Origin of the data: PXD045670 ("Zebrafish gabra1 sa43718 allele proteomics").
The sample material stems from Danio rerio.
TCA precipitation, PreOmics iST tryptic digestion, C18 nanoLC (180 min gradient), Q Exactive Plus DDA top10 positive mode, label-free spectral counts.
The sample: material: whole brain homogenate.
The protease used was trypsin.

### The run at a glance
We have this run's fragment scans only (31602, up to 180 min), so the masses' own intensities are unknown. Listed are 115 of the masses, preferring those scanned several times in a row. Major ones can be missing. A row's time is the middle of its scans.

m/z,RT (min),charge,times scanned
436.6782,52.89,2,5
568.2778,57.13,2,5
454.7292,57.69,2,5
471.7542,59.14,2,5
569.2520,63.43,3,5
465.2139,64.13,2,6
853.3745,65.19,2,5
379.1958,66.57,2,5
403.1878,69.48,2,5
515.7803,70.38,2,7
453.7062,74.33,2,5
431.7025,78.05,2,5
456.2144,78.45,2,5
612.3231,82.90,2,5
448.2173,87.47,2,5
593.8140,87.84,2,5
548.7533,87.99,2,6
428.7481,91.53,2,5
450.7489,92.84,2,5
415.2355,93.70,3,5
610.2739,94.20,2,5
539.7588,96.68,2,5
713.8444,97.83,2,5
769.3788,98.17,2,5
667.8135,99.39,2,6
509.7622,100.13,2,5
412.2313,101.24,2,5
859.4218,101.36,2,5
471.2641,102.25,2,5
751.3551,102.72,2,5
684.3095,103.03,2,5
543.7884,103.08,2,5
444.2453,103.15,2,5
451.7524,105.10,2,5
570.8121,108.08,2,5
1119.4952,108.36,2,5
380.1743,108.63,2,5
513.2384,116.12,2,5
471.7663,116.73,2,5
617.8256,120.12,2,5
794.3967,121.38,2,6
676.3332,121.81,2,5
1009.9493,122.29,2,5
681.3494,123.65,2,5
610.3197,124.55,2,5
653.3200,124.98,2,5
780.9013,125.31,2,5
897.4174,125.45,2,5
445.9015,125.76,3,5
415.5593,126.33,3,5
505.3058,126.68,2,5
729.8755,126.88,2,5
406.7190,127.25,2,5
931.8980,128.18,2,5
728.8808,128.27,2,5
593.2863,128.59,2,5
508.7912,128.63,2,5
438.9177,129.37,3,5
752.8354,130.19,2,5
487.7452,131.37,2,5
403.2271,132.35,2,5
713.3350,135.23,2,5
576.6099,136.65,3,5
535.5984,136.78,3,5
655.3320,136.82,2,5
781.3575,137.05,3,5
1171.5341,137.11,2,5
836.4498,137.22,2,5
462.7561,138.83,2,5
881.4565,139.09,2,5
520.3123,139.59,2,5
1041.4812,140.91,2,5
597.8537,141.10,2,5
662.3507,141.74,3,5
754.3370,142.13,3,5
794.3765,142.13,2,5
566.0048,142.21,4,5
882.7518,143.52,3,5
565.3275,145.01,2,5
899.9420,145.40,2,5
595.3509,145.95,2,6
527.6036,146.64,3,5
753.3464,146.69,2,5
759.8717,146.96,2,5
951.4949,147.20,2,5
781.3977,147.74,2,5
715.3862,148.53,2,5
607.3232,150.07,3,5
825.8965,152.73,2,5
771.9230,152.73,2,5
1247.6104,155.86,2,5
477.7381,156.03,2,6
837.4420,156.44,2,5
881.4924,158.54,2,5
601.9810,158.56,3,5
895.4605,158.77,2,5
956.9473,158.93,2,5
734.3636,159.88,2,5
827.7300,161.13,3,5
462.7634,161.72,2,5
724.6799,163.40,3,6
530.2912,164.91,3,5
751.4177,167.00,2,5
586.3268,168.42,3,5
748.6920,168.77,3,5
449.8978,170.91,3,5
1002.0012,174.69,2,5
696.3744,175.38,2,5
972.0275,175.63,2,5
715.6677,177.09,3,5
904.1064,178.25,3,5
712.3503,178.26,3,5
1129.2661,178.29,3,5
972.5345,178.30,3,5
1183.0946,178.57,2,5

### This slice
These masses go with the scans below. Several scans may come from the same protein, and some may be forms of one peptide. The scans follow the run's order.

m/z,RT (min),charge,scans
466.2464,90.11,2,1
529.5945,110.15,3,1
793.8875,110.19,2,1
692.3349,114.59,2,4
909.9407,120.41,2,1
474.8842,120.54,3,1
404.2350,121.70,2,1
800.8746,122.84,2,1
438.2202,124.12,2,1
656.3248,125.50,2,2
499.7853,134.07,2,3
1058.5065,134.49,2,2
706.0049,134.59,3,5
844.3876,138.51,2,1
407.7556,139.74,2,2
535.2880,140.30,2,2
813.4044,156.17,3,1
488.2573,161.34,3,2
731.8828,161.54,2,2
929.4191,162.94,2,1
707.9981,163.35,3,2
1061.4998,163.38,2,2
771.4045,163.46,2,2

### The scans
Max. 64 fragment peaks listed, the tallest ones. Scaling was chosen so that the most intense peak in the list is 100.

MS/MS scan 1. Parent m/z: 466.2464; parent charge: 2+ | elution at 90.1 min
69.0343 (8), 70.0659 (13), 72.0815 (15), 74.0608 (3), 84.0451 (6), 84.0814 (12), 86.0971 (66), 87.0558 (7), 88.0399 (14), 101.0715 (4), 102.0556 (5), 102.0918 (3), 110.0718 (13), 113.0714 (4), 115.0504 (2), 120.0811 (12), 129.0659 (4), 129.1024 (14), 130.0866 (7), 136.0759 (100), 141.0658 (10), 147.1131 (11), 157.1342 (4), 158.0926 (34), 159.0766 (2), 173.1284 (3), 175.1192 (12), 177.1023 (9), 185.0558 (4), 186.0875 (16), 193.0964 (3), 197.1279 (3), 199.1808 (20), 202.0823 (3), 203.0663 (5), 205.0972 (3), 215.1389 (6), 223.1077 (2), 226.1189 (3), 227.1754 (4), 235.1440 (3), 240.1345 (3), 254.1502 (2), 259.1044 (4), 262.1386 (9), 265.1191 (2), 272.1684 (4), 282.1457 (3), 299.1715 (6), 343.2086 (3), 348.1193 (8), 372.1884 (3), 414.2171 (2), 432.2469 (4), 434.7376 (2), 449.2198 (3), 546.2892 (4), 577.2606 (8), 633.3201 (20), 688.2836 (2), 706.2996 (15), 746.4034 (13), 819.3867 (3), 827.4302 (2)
Putative peptide: NALSNGIDK - very high, 99%
Peak labels:
* 84.0814 = imm. K-NH3
* 86.0971 = imm. L/I
* 87.0558 = a1+
* 88.0399 = imm. D
* 129.1024 = y1-H2O+
* 130.0866 = y1-NH3+
* 147.1131 = y1+
* 158.0926 = a2+
* 186.0875 = b2+
* 259.1044 = int SNG
* 262.1386 = y2+
* 282.1457 = b3-NH3+
* 299.1715 = b3+
* 372.1884 = int LSNG
* 432.2469 = y4+
* 546.2892 = y5+
* 633.3201 = y6+
* 746.4034 = y7+

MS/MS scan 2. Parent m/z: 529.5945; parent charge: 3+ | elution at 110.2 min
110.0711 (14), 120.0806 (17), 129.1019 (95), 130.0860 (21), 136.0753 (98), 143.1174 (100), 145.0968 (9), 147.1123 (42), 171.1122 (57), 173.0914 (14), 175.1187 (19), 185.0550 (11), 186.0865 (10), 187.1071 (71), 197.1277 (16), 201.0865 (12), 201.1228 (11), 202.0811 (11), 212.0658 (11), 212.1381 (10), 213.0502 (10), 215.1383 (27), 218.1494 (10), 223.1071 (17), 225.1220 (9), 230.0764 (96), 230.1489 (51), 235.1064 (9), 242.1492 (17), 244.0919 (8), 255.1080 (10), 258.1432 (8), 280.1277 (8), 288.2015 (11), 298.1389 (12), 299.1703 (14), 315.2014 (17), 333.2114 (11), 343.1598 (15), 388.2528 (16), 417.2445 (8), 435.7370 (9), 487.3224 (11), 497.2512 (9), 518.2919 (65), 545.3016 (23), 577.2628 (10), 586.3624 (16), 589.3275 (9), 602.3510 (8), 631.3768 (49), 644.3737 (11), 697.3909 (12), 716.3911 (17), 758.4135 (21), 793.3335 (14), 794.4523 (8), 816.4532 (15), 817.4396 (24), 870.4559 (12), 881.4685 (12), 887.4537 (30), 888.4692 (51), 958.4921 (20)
Putative peptide: M[Oxidation]KETAESYLGQSVK - very high, 99%
Peak labels:
* 129.1019 = y1-H2O+
* 130.0860 = y1-NH3+
* 136.0753 = imm. Y
* 147.1123 = y1+
* 212.1381 = b2-CH4SO+
* 280.1277 = b5-H2O++
* 299.1703 = int LGQ
* 315.2014 = y3-H2O+
* 333.2114 = y3+
* 497.2512 = y9-NH3++
* 518.2919 = y5+
* 577.2628 = b5+
* 631.3768 = y6+
* 793.3335 = b7+
* 881.4685 = y8+

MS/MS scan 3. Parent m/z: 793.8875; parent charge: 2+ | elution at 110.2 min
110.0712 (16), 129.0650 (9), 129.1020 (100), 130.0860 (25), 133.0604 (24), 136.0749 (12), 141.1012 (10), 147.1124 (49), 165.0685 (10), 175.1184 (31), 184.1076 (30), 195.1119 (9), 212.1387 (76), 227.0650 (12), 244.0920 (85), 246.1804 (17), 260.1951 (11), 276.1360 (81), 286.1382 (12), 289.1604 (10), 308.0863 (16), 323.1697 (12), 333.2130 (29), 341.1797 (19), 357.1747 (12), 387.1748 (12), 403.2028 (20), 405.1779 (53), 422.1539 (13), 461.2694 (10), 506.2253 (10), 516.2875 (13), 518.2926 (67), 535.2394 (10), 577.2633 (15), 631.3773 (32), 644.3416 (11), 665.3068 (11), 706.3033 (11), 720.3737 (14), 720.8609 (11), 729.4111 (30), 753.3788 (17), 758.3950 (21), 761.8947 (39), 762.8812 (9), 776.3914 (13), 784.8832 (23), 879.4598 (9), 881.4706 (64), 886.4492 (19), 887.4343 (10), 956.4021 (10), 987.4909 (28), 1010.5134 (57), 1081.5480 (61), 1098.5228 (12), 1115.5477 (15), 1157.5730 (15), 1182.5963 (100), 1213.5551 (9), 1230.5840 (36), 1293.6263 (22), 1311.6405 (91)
The same neutral mass as scan 2, in a different charge state and at about the same time. Shared peaks include scan 2's b5+, y1+, y3+, y5+, y6+ and y8+.
Putative peptide: M[Oxidation]KETAESYLGQSVK - very high, 99%
Peak labels:
* 129.1020 = y1-H2O+
* 130.0860 = y1-NH3+
* 136.0749 = imm. Y
* 147.1124 = y1+
* 212.1387 = b2-CH4SO+
* 246.1804 = y2+
* 276.1360 = b2+
* 333.2130 = y3+
* 341.1797 = b3-CH4SO+
* 387.1748 = b3-H2O+
* 405.1779 = b3+
* 461.2694 = y4+
* 506.2253 = b4+
* 518.2926 = y5+
* 535.2394 = b9++
* 577.2633 = b5+
* 631.3773 = y6+
* 706.3033 = b6+
* 720.3737 = y13++
* 784.8832 = precursor-H2O++
* 881.4706 = y8+
* 956.4021 = b8+
* 1010.5134 = y9+
* 1081.5480 = y10+
* 1182.5963 = y11+
* 1293.6263 = y12-H2O+
* 1311.6405 = y12+
Likely co-fragmented peptide: DQIDQTQNQLNNR, charge 2, m/z 793.88; its peaks: y1+ 175.1184, b2+ 244.0920, y2+ 289.1604, b3+ 357.1747, y3+ 403.2028, y4+ 516.2875, y5+ 644.3416, y7+ 886.4492, y8+ 987.4909, y9+ 1115.5477, y10+ 1230.5840

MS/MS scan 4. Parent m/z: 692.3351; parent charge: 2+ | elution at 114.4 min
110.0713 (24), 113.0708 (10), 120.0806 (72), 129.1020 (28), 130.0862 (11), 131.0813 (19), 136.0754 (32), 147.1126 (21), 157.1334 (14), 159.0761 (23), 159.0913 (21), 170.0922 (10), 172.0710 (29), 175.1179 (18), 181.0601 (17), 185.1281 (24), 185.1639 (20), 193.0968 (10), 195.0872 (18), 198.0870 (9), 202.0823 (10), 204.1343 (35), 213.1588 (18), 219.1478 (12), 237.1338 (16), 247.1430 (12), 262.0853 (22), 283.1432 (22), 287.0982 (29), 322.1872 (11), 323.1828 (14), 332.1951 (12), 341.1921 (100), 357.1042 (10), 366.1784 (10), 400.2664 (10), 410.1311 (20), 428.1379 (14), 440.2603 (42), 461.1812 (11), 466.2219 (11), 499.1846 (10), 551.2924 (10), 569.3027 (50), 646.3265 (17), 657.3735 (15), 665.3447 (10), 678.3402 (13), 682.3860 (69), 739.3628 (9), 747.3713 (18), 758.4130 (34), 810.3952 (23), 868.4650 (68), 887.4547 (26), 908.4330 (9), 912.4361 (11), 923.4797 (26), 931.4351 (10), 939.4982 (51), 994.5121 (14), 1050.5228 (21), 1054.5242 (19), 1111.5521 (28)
Putative peptide: ASNGDAWLEVHGK - very high, 99%
Peak labels:
* 110.0713 = imm. H
* 129.1020 = y1-H2O+
* 130.0862 = y1-NH3+
* 131.0813 = a2+
* 147.1126 = y1+
* 159.0761 = b2+
* 159.0913 = imm. W
* 172.0710 = int NG
* 195.0872 = int HG
* 202.0823 = int SN
* 204.1343 = y2+
* 237.1338 = int VH
* 287.0982 = int NGD
* 323.1828 = y3-H2O+
* 341.1921 = y3+
* 366.1784 = int EVH
* 428.1379 = b5-NH3+
* 440.2603 = y4+
* 551.2924 = y5-H2O+
* 569.3027 = y5+
* 682.3860 = y6+
* 868.4650 = y7+
* 939.4982 = y8+
* 1054.5242 = y9+
* 1111.5521 = y10+

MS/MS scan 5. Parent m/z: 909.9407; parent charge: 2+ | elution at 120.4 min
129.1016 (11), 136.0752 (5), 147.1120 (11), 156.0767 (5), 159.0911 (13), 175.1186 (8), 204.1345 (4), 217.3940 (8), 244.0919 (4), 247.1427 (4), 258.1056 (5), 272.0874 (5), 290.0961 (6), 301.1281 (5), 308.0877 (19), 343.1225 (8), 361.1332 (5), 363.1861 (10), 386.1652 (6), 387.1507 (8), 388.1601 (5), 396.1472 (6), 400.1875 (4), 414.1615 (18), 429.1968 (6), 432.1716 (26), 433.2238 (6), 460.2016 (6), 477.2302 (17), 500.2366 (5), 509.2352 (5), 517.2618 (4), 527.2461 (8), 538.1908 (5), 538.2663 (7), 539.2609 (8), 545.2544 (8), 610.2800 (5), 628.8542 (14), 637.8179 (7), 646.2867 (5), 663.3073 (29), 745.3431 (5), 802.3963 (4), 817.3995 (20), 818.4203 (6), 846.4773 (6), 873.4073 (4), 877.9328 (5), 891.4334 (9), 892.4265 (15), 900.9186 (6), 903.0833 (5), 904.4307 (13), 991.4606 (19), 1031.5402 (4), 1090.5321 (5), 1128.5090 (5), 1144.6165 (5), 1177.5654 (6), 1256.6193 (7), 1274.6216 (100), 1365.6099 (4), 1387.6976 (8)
Putative peptide: SSDAALPSVSSPSSQAAEK - very high, 99%
Peak labels:
* 129.1016 = y1-H2O+
* 147.1120 = y1+
* 258.1056 = int DAA
* 272.0874 = b3-H2O+
* 290.0961 = b3+
* 343.1225 = b4-H2O+
* 361.1332 = b4+
* 414.1615 = b5-H2O+
* 432.1716 = b5+
* 517.2618 = a6+
* 527.2461 = b6-H2O+
* 545.2544 = b6+
* 637.8179 = y13++
* 817.3995 = y8+
* 904.4307 = y9+
* 991.4606 = y10+
* 1090.5321 = y11+
* 1177.5654 = y12+
* 1274.6216 = y13+
* 1387.6976 = y14+

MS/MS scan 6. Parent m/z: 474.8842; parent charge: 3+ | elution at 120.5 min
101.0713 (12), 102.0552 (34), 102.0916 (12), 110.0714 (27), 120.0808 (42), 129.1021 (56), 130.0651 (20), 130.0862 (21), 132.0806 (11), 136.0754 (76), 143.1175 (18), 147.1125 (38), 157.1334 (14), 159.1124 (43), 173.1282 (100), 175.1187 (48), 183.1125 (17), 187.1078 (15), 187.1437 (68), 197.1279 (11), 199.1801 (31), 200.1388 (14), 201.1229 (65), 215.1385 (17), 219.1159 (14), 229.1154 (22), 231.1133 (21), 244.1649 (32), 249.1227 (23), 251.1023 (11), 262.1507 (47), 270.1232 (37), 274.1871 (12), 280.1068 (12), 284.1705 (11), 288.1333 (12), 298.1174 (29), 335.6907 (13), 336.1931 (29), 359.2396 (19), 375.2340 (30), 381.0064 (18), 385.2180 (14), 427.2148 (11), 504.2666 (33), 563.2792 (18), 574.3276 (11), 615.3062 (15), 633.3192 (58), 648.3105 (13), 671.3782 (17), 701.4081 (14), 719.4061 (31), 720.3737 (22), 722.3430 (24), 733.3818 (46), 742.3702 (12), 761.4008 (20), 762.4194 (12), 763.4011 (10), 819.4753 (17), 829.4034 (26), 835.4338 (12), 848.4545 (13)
Putative peptide: SIDDYSDEITHK - very high, 99%
Peak labels:
* 102.0552 = imm. E
* 110.0714 = imm. H
* 129.1021 = y1-H2O+
* 130.0862 = y1-NH3+
* 136.0754 = imm. Y
* 147.1125 = y1+
* 173.1282 = a2+
* 183.1125 = b2-H2O+
* 201.1229 = b2+
* 284.1705 = y2+
* 385.2180 = y3+
* 742.3702 = y6+
* 829.4034 = y7+

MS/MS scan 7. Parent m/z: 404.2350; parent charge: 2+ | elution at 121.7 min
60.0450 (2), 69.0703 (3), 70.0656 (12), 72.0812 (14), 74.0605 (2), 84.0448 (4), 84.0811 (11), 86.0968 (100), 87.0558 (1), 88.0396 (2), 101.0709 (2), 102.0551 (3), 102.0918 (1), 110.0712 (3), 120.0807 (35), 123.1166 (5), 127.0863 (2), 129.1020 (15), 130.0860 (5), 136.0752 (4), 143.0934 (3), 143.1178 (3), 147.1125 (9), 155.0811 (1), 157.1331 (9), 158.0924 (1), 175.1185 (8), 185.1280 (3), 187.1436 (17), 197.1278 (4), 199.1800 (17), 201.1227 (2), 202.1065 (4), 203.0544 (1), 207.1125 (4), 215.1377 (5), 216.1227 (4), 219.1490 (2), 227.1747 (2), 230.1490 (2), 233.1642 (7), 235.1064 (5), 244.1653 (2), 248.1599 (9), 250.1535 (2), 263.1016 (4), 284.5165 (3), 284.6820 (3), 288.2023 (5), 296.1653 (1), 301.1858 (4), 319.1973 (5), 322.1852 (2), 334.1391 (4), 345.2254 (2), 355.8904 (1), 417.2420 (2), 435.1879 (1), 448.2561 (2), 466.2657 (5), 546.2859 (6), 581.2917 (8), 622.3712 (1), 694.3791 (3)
Putative peptide: IIDFATK - very high, 98%
Peak labels:
* 74.0605 = imm. T
* 84.0811 = imm. K-NH3
* 86.0968 = imm. L/I
* 88.0396 = imm. D
* 120.0807 = imm. F
* 129.1020 = y1-H2O+
* 130.0860 = y1-NH3+
* 147.1125 = y1+
* 199.1800 = a2+
* 227.1747 = b2+
* 230.1490 = y2-H2O+
* 235.1064 = int DF-CO
* 248.1599 = y2+
* 263.1016 = int DF
* 301.1858 = y3-H2O+
* 319.1973 = y3+
* 334.1391 = int DFA
* 435.1879 = int DFAT
* 448.2561 = y4-H2O+
* 466.2657 = y4+
* 581.2917 = y5+
* 694.3791 = y6+

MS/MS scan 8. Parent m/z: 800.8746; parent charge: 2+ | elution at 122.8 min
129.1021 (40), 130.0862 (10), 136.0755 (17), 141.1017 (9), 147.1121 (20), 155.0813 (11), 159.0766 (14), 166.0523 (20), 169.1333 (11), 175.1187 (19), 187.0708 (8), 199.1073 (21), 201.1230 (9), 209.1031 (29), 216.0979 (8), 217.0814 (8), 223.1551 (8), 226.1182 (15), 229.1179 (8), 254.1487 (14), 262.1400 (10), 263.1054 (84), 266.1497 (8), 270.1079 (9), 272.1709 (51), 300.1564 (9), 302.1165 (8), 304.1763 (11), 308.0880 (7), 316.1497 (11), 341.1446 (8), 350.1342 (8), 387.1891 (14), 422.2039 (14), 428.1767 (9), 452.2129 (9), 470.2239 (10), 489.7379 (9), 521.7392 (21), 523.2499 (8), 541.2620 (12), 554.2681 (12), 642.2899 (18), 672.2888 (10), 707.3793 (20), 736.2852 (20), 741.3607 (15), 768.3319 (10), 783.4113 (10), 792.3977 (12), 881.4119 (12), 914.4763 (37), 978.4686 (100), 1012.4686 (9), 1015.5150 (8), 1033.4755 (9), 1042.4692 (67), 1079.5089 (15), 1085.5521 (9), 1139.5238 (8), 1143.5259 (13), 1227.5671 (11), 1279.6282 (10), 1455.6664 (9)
Putative peptide: ASLDATPGM[Oxidation]VGYGM[Oxidation]AK - very high, 99%
Peak labels:
* 129.1021 = y1-H2O+
* 130.0862 = y1-NH3+
* 136.0755 = imm. Y
* 147.1121 = y1+
* 159.0766 = b2+
* 201.1230 = y2-NH3+
* 254.1487 = b3-H2O+
* 300.1564 = int LDA
* 302.1165 = int PGM[Oxidation]
* 316.1497 = int SLD
* 387.1891 = b4+
* 422.2039 = y4+
* 489.7379 = y10-CH4SO++
* 521.7392 = y10++
* 541.2620 = b6-H2O+
* 642.2899 = y6+
* 741.3607 = y7+
* 978.4686 = y10-CH4SO+
* 1042.4692 = y10+
* 1143.5259 = y11+

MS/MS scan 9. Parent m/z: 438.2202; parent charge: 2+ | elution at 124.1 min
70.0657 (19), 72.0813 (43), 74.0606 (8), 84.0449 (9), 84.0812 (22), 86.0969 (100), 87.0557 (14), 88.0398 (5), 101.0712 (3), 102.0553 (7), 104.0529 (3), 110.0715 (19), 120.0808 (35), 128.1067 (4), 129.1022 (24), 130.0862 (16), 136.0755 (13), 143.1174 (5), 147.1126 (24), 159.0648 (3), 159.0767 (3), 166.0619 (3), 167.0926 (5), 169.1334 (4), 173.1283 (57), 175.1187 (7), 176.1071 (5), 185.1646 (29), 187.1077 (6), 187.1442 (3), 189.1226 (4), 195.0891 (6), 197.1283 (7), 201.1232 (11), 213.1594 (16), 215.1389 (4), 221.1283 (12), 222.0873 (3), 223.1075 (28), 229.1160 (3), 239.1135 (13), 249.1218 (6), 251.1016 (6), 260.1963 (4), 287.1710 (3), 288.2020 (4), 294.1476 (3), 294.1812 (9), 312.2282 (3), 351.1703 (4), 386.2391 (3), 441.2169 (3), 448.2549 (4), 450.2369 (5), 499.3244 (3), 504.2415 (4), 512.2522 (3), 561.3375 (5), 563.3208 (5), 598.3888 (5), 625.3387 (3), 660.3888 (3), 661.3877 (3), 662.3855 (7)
Putative peptide: SYLAFM[Oxidation]K - very high, 99%
Peak labels:
* 84.0812 = imm. K-NH3
* 86.0969 = imm. L/I
* 104.0529 = imm. M
* 120.0808 = imm. F
* 129.1022 = y1-H2O+
* 130.0862 = y1-NH3+
* 136.0755 = imm. Y
* 147.1126 = y1+
* 223.1075 = a2+
* 251.1016 = b2+
* 294.1476 = y2+
* 441.2169 = y3+
* 448.2549 = y4-CH4SO+
* 512.2522 = y4+
* 561.3375 = y5-CH4SO+
* 625.3387 = y5+
Likely co-fragmented peptide: VLVLVM[Oxidation]GK, charge 2, m/z 437.78; its peaks: b2+ 213.1594, b3+ 312.2282, y3+ 351.1703, y4+ 450.2369, y5+ 563.3208, y6+ 662.3855

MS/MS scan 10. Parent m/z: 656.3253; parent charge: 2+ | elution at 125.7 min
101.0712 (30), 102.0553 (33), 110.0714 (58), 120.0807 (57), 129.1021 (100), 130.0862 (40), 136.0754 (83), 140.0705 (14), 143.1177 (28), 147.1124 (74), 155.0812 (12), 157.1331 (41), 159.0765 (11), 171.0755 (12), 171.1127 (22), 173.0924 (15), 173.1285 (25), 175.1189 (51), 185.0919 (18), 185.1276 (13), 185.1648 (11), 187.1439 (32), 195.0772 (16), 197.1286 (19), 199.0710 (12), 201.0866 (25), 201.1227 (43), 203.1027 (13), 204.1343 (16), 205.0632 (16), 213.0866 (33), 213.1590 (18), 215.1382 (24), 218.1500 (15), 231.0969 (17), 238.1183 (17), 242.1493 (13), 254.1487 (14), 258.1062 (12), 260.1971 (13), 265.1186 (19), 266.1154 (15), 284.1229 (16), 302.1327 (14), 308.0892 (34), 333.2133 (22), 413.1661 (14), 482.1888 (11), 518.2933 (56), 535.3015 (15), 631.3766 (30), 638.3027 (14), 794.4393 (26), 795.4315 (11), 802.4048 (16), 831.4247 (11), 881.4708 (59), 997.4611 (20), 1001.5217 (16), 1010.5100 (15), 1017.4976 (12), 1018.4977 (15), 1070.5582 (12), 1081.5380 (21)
Compared with scan 3, this peptide measures about 275.12 Da lighter. Recurring here: scan 3's y1+, y3+, y5+, y6+, y8+, y9+ and y10+. Shifted by that mass: that scan's b4+ to 231.0969 (b2+ here), b5+ to 302.1327 (b3+ here).
Putative peptide: ETAESYLGQSVK - very high, 99%
Peak labels:
* 101.0712 = imm. Q
* 102.0553 = a1+
* 129.1021 = y1-H2O+
* 130.0862 = y1-NH3+
* 136.0754 = imm. Y
* 147.1124 = y1+
* 203.1027 = a2+
* 213.0866 = b2-H2O+
* 231.0969 = b2+
* 284.1229 = b3-H2O+
* 302.1327 = b3+
* 333.2133 = y3+
* 413.1661 = b4-H2O+
* 518.2933 = y5+
* 631.3766 = y6+
* 794.4393 = y7+
* 881.4708 = y8+
* 1010.5100 = y9+
* 1081.5380 = y10+

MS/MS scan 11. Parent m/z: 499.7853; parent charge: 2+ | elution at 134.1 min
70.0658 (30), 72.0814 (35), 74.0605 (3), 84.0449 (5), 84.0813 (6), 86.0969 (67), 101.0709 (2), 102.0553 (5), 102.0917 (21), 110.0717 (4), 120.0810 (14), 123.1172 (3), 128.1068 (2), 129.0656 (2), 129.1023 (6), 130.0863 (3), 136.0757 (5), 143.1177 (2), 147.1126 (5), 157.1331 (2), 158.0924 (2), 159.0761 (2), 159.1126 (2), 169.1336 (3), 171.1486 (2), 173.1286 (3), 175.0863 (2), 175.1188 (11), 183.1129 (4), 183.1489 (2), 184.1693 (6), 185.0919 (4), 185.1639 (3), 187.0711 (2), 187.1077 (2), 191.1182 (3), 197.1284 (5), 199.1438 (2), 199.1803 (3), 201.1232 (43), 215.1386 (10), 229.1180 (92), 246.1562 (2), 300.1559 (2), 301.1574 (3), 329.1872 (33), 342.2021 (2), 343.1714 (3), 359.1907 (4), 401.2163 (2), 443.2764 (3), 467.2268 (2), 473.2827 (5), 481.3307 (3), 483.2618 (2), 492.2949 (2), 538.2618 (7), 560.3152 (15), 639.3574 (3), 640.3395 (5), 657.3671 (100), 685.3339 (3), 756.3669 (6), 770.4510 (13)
Putative peptide: VEIPSINAR - very high, 99%
Peak labels:
* 70.0658 = imm. P
* 72.0814 = imm. V
* 84.0449 = imm. E-H2O
* 86.0969 = imm. L/I
* 102.0553 = imm. E
* 158.0924 = y1-NH3+
* 175.1188 = y1+
* 185.0919 = int PS
* 201.1232 = a2+
* 229.1180 = b2+
* 246.1562 = y2+
* 329.1872 = y6++
* 342.2021 = b3+
* 343.1714 = y3-NH3+
* 473.2827 = y4+
* 560.3152 = y5+
* 639.3574 = y6-H2O+
* 640.3395 = y6-NH3+
* 657.3671 = y6+
* 770.4510 = y7+
Likely co-fragmented peptide: EIAFAYER, charge 2, m/z 499.75; its peaks: y3+ 467.2268, y4+ 538.2618, y5+ 685.3339, y6+ 756.3669

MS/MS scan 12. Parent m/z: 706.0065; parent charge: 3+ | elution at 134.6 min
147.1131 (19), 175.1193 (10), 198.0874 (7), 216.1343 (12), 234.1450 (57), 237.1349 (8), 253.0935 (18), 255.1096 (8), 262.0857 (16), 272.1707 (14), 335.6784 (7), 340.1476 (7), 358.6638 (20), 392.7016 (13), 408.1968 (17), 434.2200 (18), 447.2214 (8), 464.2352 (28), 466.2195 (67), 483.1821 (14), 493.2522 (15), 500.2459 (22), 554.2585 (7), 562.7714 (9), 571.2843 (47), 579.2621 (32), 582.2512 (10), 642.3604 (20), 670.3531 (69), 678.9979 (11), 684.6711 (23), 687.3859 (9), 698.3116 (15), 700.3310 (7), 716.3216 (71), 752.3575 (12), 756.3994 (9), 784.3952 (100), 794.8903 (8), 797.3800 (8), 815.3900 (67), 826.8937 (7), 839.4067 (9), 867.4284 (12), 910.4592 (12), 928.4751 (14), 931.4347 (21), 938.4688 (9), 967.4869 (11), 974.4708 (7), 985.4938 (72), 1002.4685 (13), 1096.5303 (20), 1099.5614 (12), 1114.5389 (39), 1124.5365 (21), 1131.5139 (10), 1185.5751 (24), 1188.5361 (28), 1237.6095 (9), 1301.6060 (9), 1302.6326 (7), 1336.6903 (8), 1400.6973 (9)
Putative peptide: DRVEAVNM[Oxidation]AEGIVHDTESK - very high, 99%
Peak labels:
* 147.1131 = y1+
* 216.1343 = y2-H2O+
* 234.1450 = y2+
* 237.1349 = int VH
* 253.0935 = int HD
* 255.1096 = b2-NH3+
* 262.0857 = int NM[Oxidation]
* 335.6784 = b6++
* 358.6638 = y6++
* 392.7016 = b7++
* 408.1968 = y7++
* 464.2352 = y4+
* 466.2195 = b8++
* 483.1821 = int HDTE
* 493.2522 = y9++
* 500.2459 = b4+
* 554.2585 = b5-NH3+
* 571.2843 = b5+
* 579.2621 = y5+
* 642.3604 = a6+
* 670.3531 = b6+
* 684.6711 = precursor-CH4SO+++
* 698.3116 = y6-H2O+
* 700.3310 = precursor-NH3+++
* 716.3216 = y6+
* 756.3994 = a7+
* 784.3952 = b7+
* 797.3800 = y7-H2O+
* 815.3900 = y7+
* 826.8937 = b15++
* 867.4284 = b8-CH4SO+
* 910.4592 = y8-H2O+
* 928.4751 = y8+
* 931.4347 = b8+
* 938.4688 = b9-CH4SO+
* 967.4869 = y9-H2O+
* 974.4708 = a9+
* 985.4938 = y9+
* 1002.4685 = b9+
* 1096.5303 = y10-H2O+
* 1114.5389 = y10+
* 1124.5365 = b11-CH4SO+
* 1131.5139 = b10+
* 1185.5751 = y11+
* 1188.5361 = b11+
* 1301.6060 = b12+
* 1336.6903 = b13-CH4SO+
* 1400.6973 = b13+

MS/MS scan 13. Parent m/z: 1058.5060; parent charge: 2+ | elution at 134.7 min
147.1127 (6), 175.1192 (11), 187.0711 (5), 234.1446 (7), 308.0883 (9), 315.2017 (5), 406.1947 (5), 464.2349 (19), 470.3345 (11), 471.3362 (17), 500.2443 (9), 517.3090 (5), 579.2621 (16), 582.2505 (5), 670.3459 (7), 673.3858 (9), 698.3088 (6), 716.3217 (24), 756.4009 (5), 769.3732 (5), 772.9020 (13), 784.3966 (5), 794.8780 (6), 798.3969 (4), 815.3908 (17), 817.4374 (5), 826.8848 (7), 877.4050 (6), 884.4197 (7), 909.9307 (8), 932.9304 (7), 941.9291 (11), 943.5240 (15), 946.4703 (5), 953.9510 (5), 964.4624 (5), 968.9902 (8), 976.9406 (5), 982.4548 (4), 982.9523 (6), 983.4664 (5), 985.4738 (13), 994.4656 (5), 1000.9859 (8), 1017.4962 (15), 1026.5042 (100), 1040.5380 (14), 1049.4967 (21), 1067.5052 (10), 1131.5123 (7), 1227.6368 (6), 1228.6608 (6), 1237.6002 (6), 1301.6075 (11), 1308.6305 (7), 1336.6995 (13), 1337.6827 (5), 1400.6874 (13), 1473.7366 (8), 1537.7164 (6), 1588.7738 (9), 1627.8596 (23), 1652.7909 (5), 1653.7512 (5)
The same neutral mass as scan 12, in a different charge state and at about the same time. Recurring here: that scan's b13+, b15++, y1+, y2+, y4+, y5+, y6+ and y7+.
Putative peptide: DRVEAVNM[Oxidation]AEGIVHDTESK - very high, 99%
Peak labels:
* 147.1127 = y1+
* 234.1446 = y2+
* 464.2349 = y4+
* 500.2443 = b4+
* 579.2621 = y5+
* 670.3459 = b6+
* 698.3088 = y6-H2O+
* 716.3217 = y6+
* 756.4009 = a7+
* 769.3732 = b14++
* 784.3966 = b7+
* 815.3908 = y7+
* 826.8848 = b15++
* 877.4050 = b16++
* 932.9304 = b17-H2O++
* 941.9291 = b17++
* 968.9902 = y18-CH4SO++
* 976.9406 = b18-NH3++
* 1000.9859 = y18++
* 1026.5042 = precursor-CH4SO++
* 1049.4967 = precursor-H2O++
* 1067.5052 = b10-CH4SO+
* 1131.5123 = b10+
* 1301.6075 = b12+
* 1400.6874 = b13+
* 1473.7366 = b14-CH4SO+
* 1537.7164 = b14+
* 1588.7738 = b15-CH4SO+
* 1652.7909 = b15+

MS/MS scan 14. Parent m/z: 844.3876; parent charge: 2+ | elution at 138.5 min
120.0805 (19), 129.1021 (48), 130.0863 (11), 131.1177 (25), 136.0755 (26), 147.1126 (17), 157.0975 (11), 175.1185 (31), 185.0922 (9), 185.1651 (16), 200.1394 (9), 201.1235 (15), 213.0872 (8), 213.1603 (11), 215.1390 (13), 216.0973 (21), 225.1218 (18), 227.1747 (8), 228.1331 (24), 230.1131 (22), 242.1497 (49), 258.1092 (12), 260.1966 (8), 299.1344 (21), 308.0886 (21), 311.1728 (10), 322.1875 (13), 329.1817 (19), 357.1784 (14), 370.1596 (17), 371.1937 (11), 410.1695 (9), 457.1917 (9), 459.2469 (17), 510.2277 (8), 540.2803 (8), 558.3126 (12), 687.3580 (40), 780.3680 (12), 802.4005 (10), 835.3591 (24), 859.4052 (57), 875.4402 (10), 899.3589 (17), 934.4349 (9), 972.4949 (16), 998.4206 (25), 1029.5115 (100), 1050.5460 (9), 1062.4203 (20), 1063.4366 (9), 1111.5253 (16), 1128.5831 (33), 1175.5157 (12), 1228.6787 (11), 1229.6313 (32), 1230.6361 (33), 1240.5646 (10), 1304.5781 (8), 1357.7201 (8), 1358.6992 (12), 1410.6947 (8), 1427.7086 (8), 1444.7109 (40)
Putative peptide: GVVQELYNQM[Oxidation]SM[Oxidation]EK - high, 90%
Peak labels:
* 129.1021 = a2+
* 130.0863 = y1-NH3+
* 136.0755 = imm. Y
* 147.1126 = y1+
* 157.0975 = b2+
* 510.2277 = y4+
* 835.3591 = y7-CH4SO+
* 899.3589 = y7+
* 998.4206 = y8-CH4SO+
* 1062.4203 = y8+
* 1175.5157 = y9+
Likely co-fragmented peptide: IQSQTVGLGDEVHFR, charge 2, m/z 843.43; its peaks: y1+ 175.1185, b2+ 242.1497, y2+ 322.1875, b3+ 329.1817, y3+ 459.2469, y4+ 558.3126, y5+ 687.3580, y7+ 859.4052, y8+ 972.4949, y9+ 1029.5115, y10+ 1128.5831, y11+ 1229.6313, y13+ 1444.7109

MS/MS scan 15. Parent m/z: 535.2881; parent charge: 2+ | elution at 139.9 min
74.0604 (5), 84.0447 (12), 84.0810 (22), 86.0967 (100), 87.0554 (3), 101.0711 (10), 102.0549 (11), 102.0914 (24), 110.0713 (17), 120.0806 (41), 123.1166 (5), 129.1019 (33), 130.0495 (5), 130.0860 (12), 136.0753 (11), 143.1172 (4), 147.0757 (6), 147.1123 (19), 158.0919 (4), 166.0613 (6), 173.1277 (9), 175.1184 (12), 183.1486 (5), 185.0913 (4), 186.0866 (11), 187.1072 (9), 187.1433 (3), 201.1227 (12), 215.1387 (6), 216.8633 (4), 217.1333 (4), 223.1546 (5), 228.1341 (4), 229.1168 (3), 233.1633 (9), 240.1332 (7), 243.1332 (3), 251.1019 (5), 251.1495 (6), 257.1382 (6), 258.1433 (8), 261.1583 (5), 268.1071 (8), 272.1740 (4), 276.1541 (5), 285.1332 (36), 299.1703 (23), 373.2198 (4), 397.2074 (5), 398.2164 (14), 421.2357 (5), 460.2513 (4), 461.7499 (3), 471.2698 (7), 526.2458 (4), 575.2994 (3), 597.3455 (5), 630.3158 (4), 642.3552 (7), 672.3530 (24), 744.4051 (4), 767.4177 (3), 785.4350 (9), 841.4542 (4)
Putative peptide: FHLPGLEEK - very high, 99%
Peak labels:
* 84.0447 = imm. E-H2O
* 84.0810 = imm. K-NH3
* 86.0967 = imm. L/I
* 102.0549 = imm. E
* 110.0713 = imm. H
* 120.0806 = imm. F
* 129.1019 = y1-H2O+
* 130.0860 = y1-NH3+
* 147.1123 = y1+
* 215.1387 = int LE-CO
* 223.1546 = int HL-CO
* 243.1332 = int LE
* 251.1495 = int HL
* 257.1382 = a2+
* 258.1433 = y2-H2O+
* 276.1541 = y2+
* 285.1332 = b2+
* 397.2074 = int PGLE
* 398.2164 = b3+
* 461.7499 = y8++
* 526.2458 = int PGLEE
* 575.2994 = y5+
* 672.3530 = y6+
* 785.4350 = y7+

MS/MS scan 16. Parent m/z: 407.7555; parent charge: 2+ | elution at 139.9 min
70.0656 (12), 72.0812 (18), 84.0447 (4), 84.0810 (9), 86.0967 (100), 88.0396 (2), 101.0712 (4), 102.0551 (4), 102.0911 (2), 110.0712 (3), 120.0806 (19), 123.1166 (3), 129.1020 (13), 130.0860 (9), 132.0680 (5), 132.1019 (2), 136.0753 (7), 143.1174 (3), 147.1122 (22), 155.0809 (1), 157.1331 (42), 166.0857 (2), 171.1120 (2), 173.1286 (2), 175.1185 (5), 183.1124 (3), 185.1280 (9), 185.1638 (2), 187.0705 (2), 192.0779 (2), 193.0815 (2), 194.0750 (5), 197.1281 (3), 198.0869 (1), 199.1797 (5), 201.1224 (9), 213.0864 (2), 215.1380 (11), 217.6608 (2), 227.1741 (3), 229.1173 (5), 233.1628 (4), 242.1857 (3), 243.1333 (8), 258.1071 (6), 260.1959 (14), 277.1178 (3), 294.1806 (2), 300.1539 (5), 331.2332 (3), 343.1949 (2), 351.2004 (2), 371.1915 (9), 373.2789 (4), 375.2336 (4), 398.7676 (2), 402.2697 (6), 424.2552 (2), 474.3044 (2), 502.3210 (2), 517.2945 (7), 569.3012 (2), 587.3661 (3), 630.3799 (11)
Putative peptide: ALLDAALK - very high, 99%
Peak labels:
* 84.0810 = imm. K-NH3
* 86.0967 = imm. L/I
* 88.0396 = imm. D
* 129.1020 = y1-H2O+
* 130.0860 = y1-NH3+
* 147.1122 = y1+
* 157.1331 = a2+
* 185.1280 = b2+
* 187.0705 = int DA
* 199.1797 = int LL-CO
* 201.1224 = int LD-CO
* 227.1741 = int LL
* 229.1173 = int LD
* 242.1857 = y2-H2O+
* 258.1071 = int DAA
* 260.1959 = y2+
* 300.1539 = int LDA
* 331.2332 = y3+
* 371.1915 = int LDAA
* 402.2697 = y4+
* 517.2945 = y5+
* 630.3799 = y6+

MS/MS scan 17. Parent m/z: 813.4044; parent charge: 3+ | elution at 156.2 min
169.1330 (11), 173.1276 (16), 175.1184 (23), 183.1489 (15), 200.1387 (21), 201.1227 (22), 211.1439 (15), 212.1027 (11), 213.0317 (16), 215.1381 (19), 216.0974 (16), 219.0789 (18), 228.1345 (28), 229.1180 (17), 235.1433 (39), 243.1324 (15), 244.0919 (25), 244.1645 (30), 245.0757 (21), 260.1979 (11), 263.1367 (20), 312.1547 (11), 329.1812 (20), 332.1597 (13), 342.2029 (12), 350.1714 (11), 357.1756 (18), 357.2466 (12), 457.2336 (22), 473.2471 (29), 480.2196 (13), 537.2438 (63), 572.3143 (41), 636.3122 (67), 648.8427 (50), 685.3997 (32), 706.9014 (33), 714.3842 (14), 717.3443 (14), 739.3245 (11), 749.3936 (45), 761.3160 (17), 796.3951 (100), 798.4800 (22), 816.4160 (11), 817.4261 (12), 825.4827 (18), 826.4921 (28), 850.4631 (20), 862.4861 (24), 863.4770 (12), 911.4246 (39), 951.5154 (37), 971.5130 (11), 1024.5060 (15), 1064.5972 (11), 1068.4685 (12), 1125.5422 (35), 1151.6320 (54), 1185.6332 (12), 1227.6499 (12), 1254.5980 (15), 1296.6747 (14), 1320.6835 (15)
Putative peptide: AM[Oxidation]QDAEVSKSDIGEVLLVGGM[Oxidation]TR - high, 90%
Peak labels:
* 175.1184 = y1+
* 212.1027 = y3++
* 219.0789 = b2+
* 473.2471 = y5-CH4SO+
* 480.2196 = y4+
* 537.2438 = y5+
* 572.3143 = y6-CH4SO+
* 636.3122 = y6+
* 685.3997 = y7-CH4SO+
* 739.3245 = b14++
* 749.3936 = y7+
* 761.3160 = b7+
* 798.4800 = y8-CH4SO+
* 862.4861 = y8+

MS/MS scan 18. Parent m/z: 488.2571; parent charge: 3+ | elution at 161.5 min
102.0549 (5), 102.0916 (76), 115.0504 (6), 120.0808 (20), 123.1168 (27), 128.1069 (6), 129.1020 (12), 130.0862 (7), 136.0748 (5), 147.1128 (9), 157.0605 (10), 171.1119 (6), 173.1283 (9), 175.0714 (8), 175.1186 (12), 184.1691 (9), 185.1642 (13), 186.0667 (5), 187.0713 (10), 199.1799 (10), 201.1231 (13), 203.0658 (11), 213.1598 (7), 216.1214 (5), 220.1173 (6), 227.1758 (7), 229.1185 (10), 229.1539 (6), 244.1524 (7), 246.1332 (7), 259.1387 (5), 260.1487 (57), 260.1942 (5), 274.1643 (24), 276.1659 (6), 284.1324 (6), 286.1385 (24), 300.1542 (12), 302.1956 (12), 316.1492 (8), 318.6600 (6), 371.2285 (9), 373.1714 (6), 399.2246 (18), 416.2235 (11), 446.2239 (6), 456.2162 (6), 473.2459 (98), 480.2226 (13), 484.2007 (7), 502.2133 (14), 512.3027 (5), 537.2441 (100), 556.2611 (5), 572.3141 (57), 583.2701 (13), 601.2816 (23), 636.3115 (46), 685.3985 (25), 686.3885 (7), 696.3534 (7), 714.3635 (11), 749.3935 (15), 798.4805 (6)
Compared with scan 17, this peptide measures about 975.44 Da lighter. Shared peaks include that scan's y1+, y4+, y5+, y6+ and y7+.
Putative peptide: SDIGEVLLVGGM[Oxidation]TR - very high, 99%
Peak labels:
* 102.0549 = imm. E
* 175.0714 = a2+
* 175.1186 = y1+
* 203.0658 = b2+
* 259.1387 = y2-NH3+
* 276.1659 = y2+
* 286.1385 = int DIG
* 300.1542 = int IGE
* 316.1492 = b3+
* 318.6600 = y6++
* 373.1714 = b4+
* 399.2246 = int IGEV
* 416.2235 = y4-CH4SO+
* 473.2459 = y5-CH4SO+
* 480.2226 = y4+
* 484.2007 = b5-H2O+
* 502.2133 = b5+
* 537.2441 = y5+
* 572.3141 = y6-CH4SO+
* 583.2701 = b6-H2O+
* 601.2816 = b6+
* 636.3115 = y6+
* 685.3985 = y7-CH4SO+
* 696.3534 = b7-H2O+
* 714.3635 = b7+
* 749.3935 = y7+
* 798.4805 = y8-CH4SO+

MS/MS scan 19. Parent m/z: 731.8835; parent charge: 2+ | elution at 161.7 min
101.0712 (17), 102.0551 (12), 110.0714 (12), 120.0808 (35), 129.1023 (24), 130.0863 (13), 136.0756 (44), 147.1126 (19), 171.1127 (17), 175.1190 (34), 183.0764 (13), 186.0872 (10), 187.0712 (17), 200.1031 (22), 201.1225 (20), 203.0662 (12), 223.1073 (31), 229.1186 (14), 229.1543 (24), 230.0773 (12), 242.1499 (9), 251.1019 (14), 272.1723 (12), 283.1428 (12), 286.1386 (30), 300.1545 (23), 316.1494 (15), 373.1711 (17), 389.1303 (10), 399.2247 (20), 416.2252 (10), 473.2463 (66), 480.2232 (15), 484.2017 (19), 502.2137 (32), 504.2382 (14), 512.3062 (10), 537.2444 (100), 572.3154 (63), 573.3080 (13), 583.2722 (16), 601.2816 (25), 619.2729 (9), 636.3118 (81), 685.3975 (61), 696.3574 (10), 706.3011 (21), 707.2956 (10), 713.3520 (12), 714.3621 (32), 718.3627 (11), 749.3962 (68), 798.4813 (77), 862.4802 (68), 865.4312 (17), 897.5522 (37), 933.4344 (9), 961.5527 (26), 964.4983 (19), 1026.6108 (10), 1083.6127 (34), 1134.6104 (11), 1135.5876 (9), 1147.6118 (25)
Same neutral mass as scan 18, in a different charge state and at about the same time. Shared peaks include scan 18's b5+, b6+, b7+, y1+, y4+, y5+, y6+ and y7+.
Putative peptide: SDIGEVLLVGGM[Oxidation]TR - very high, 99%
Peak labels:
* 102.0551 = imm. E
* 175.1190 = y1+
* 203.0662 = b2+
* 286.1386 = int DIG
* 300.1545 = int IGE
* 316.1494 = b3+
* 373.1711 = b4+
* 399.2247 = int IGEV
* 416.2252 = y4-CH4SO+
* 473.2463 = y5-CH4SO+
* 480.2232 = y4+
* 484.2017 = b5-H2O+
* 502.2137 = b5+
* 537.2444 = y5+
* 572.3154 = y6-CH4SO+
* 583.2722 = b6-H2O+
* 601.2816 = b6+
* 636.3118 = y6+
* 685.3975 = y7-CH4SO+
* 696.3574 = b7-H2O+
* 714.3621 = b7+
* 749.3962 = y7+
* 798.4813 = y8-CH4SO+
* 862.4802 = y8+
* 897.5522 = y9-CH4SO+
* 961.5527 = y9+
* 1083.6127 = y11-CH4SO+
* 1147.6118 = y11+

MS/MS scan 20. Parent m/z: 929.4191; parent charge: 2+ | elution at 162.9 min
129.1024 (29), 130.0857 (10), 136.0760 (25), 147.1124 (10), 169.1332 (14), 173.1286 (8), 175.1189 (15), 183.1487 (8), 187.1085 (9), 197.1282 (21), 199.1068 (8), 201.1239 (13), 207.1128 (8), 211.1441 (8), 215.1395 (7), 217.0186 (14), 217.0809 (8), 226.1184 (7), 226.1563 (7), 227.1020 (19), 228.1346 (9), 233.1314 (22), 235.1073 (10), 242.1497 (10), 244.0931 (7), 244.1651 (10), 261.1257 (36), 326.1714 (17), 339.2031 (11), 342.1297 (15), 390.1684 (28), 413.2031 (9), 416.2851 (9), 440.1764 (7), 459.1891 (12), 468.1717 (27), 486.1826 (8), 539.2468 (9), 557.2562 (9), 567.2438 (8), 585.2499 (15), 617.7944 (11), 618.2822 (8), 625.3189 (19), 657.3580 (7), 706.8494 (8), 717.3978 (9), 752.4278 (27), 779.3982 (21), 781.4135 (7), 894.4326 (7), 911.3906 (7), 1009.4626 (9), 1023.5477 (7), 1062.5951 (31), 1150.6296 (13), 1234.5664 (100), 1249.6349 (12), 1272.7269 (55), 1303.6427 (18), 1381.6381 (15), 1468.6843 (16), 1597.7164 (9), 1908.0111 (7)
Putative peptide: M[Oxidation]LESFPQDDLQEFSR - very high, 99%
Peak labels:
* 175.1189 = y1+
* 197.1282 = b2-CH4SO+
* 233.1314 = a2+
* 261.1257 = b2+
* 326.1714 = b3-CH4SO+
* 390.1684 = b3+
* 413.2031 = b4-CH4SO+
* 459.1891 = b4-H2O+
* 617.7944 = y10++
* 779.3982 = y6+
* 894.4326 = y7+
* 1009.4626 = y8+
* 1234.5664 = y10+
* 1381.6381 = y11+
* 1468.6843 = y12+
* 1597.7164 = y13+

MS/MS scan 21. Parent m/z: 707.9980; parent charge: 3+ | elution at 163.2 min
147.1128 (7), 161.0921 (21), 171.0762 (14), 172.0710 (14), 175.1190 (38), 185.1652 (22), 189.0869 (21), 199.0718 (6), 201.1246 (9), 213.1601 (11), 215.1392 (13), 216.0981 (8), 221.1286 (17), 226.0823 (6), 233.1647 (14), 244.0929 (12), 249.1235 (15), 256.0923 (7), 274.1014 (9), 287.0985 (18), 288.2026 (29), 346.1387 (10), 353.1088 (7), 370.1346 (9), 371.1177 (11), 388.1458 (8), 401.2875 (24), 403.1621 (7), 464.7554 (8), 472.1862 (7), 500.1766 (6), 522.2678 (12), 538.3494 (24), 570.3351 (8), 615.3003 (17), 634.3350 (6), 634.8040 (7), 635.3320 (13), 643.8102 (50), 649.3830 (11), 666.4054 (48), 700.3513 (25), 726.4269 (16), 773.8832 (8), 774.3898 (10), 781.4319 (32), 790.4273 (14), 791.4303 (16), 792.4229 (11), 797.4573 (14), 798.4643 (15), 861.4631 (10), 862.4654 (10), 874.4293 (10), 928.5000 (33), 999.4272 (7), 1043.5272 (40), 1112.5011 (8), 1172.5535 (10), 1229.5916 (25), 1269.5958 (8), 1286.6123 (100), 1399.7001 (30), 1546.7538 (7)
Putative peptide: STNGDTFLGGEDFDQHLLR - very high, 99%
Peak labels:
* 161.0921 = a2+
* 171.0762 = b2-H2O+
* 172.0710 = int NG
* 175.1190 = y1+
* 189.0869 = b2+
* 216.0981 = int TN
* 221.1286 = int TF-CO
* 244.0929 = int DQ
* 249.1235 = int TF
* 256.0923 = int GDT-H2O
* 274.1014 = int GDT
* 287.0985 = int NGD
* 288.2026 = y2+
* 388.1458 = int TNGD
* 401.2875 = y3+
* 464.7554 = y7++
* 522.2678 = y8++
* 538.3494 = y4+
* 615.3003 = y10++
* 634.8040 = y11-H2O++
* 643.8102 = y11++
* 649.3830 = y5-NH3+
* 666.4054 = y5+
* 700.3513 = y12++
* 773.8832 = y13++
* 774.3898 = y13++ isotope
* 781.4319 = y6+
* 928.5000 = y7+
* 1043.5272 = y8+
* 1229.5916 = y10+
* 1269.5958 = y11-NH3+
* 1286.6123 = y11+
* 1399.7001 = y12+
* 1546.7538 = y13+

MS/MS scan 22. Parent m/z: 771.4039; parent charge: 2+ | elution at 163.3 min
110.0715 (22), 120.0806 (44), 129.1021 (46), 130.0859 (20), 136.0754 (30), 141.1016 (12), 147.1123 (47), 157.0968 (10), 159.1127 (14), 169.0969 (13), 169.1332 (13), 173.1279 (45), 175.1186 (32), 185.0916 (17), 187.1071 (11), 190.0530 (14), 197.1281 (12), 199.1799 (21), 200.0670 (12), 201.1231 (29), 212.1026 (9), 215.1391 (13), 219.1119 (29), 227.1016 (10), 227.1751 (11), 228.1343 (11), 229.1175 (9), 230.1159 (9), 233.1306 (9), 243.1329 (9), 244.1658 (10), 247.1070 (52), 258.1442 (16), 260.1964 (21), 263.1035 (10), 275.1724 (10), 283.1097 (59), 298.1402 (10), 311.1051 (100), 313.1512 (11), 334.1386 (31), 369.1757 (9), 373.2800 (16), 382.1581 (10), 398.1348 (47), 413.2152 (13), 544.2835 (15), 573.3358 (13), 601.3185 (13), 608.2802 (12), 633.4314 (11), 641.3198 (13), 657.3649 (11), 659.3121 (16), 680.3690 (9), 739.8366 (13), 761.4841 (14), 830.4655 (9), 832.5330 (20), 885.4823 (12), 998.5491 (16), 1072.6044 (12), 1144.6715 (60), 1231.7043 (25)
Putative peptide: M[Oxidation]YSPSQAGAFILIK - very high, 99%
Peak labels:
* 120.0806 = imm. F
* 129.1021 = y1-H2O+
* 130.0859 = y1-NH3+
* 136.0754 = imm. Y
* 147.1123 = y1+
* 247.1070 = b2-CH4SO+
* 260.1964 = y2+
* 283.1097 = a2+
* 311.1051 = b2+
* 313.1512 = int PSQ
* 334.1386 = b3-CH4SO+
* 373.2800 = y3+
* 398.1348 = b3+
* 633.4314 = y5+
* 761.4841 = y7+
* 832.5330 = y8+
* 1144.6715 = y11+
* 1231.7043 = y12+

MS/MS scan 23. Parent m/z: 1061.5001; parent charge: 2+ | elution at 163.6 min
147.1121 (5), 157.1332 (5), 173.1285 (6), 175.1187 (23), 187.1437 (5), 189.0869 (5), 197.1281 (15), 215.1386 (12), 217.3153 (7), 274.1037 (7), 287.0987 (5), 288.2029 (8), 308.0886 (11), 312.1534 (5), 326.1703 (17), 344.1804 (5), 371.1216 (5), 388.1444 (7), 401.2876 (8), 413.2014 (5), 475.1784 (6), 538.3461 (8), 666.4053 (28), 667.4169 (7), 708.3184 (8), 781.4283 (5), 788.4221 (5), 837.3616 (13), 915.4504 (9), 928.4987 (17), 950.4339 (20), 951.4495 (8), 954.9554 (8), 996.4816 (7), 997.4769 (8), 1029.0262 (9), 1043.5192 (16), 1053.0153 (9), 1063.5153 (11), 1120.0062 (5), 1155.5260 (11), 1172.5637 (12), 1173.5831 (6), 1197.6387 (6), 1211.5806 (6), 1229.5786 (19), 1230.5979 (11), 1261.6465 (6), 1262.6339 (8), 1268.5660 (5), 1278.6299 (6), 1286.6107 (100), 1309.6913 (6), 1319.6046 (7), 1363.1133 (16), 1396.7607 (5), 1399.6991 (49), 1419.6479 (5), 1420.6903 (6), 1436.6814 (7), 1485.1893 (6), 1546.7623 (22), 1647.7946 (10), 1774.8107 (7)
Same neutral mass as scan 21, in a different charge state and at about the same time. Recurring here: scan 21's y5+, y6+, y7+, y8+, y10+, y11+, y12+ and y13+.
Putative peptide: STNGDTFLGGEDFDQHLLR - very high, 99%
Peak labels:
* 175.1187 = y1+
* 189.0869 = b2+
* 274.1037 = int GDT
* 287.0987 = int NGD
* 288.2029 = y2+
* 388.1444 = int TNGD
* 401.2876 = y3+
* 475.1784 = b5+
* 538.3461 = y4+
* 666.4053 = y5+
* 781.4283 = y6+
* 928.4987 = y7+
* 950.4339 = b10+
* 1043.5192 = y8+
* 1155.5260 = y9-NH3+
* 1172.5637 = y9+
* 1211.5806 = y10-H2O+
* 1229.5786 = y10+
* 1286.6107 = y11+
* 1399.6991 = y12+
* 1546.7623 = y13+
* 1647.7946 = y14+

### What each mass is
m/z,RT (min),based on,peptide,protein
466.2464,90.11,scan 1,NALSNGIDK,apoba
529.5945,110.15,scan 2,M[Oxidation]KETAESYLGQSVK,hspa9
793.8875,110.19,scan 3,M[Oxidation]KETAESYLGQSVK,hspa9
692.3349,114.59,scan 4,ASNGDAWLEVHGK,hspa9
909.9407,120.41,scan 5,SSDAALPSVSSPSSQAAEK,smap1
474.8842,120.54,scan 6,SIDDYSDEITHK,apoba
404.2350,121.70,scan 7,IIDFATK,apoba
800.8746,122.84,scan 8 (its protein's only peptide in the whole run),ASLDATPGM[Oxidation]VGYGM[Oxidation]AK,qdpra (rests on one peptide)
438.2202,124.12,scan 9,SYLAFM[Oxidation]K,apoba
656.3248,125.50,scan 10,ETAESYLGQSVK,hspa9
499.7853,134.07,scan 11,VEIPSINAR,apoba
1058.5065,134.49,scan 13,DRVEAVNM[Oxidation]AEGIVHDTESK,hspa9
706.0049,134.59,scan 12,DRVEAVNM[Oxidation]AEGIVHDTESK,hspa9
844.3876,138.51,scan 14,GVVQELYNQM[Oxidation]SM[Oxidation]EK,apoba
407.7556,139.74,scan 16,ALLDAALK,apoba
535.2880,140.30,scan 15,FHLPGLEEK,apoba
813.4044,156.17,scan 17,AM[Oxidation]QDAEVSKSDIGEVLLVGGM[Oxidation]TR,hspa9
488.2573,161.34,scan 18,SDIGEVLLVGGM[Oxidation]TR,hspa9
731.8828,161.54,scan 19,SDIGEVLLVGGM[Oxidation]TR,hspa9
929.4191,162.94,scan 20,M[Oxidation]LESFPQDDLQEFSR,apoba
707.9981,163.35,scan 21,STNGDTFLGGEDFDQHLLR,hspa9
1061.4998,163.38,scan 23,STNGDTFLGGEDFDQHLLR,hspa9
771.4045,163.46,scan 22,M[Oxidation]YSPSQAGAFILIK,hspa9

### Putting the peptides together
- Scans 1, 6, 7, 9, 11, 14, 15, 16 and 20: 9 peptides of Apolipoprotein B-100 (apoba, A0A8N7T7N7). These scans cover residues 2121-2127, 2872-2883, 3763-3771, 4086-4094, 4124-4138, 4157-4164, 4171-4179, 4338-4351 and 4373-4379 of its 4416 residues.
- Scans 2, 3, 4, 10, 12, 13, 17, 18, 19, 21, 22 and 23: 8 peptides of Stress-70 protein, mitochondrial (hspa9, Q5XJ12). These scans cover residues 150-190, 269-287, 372-394 and 580-598 of its 682 residues.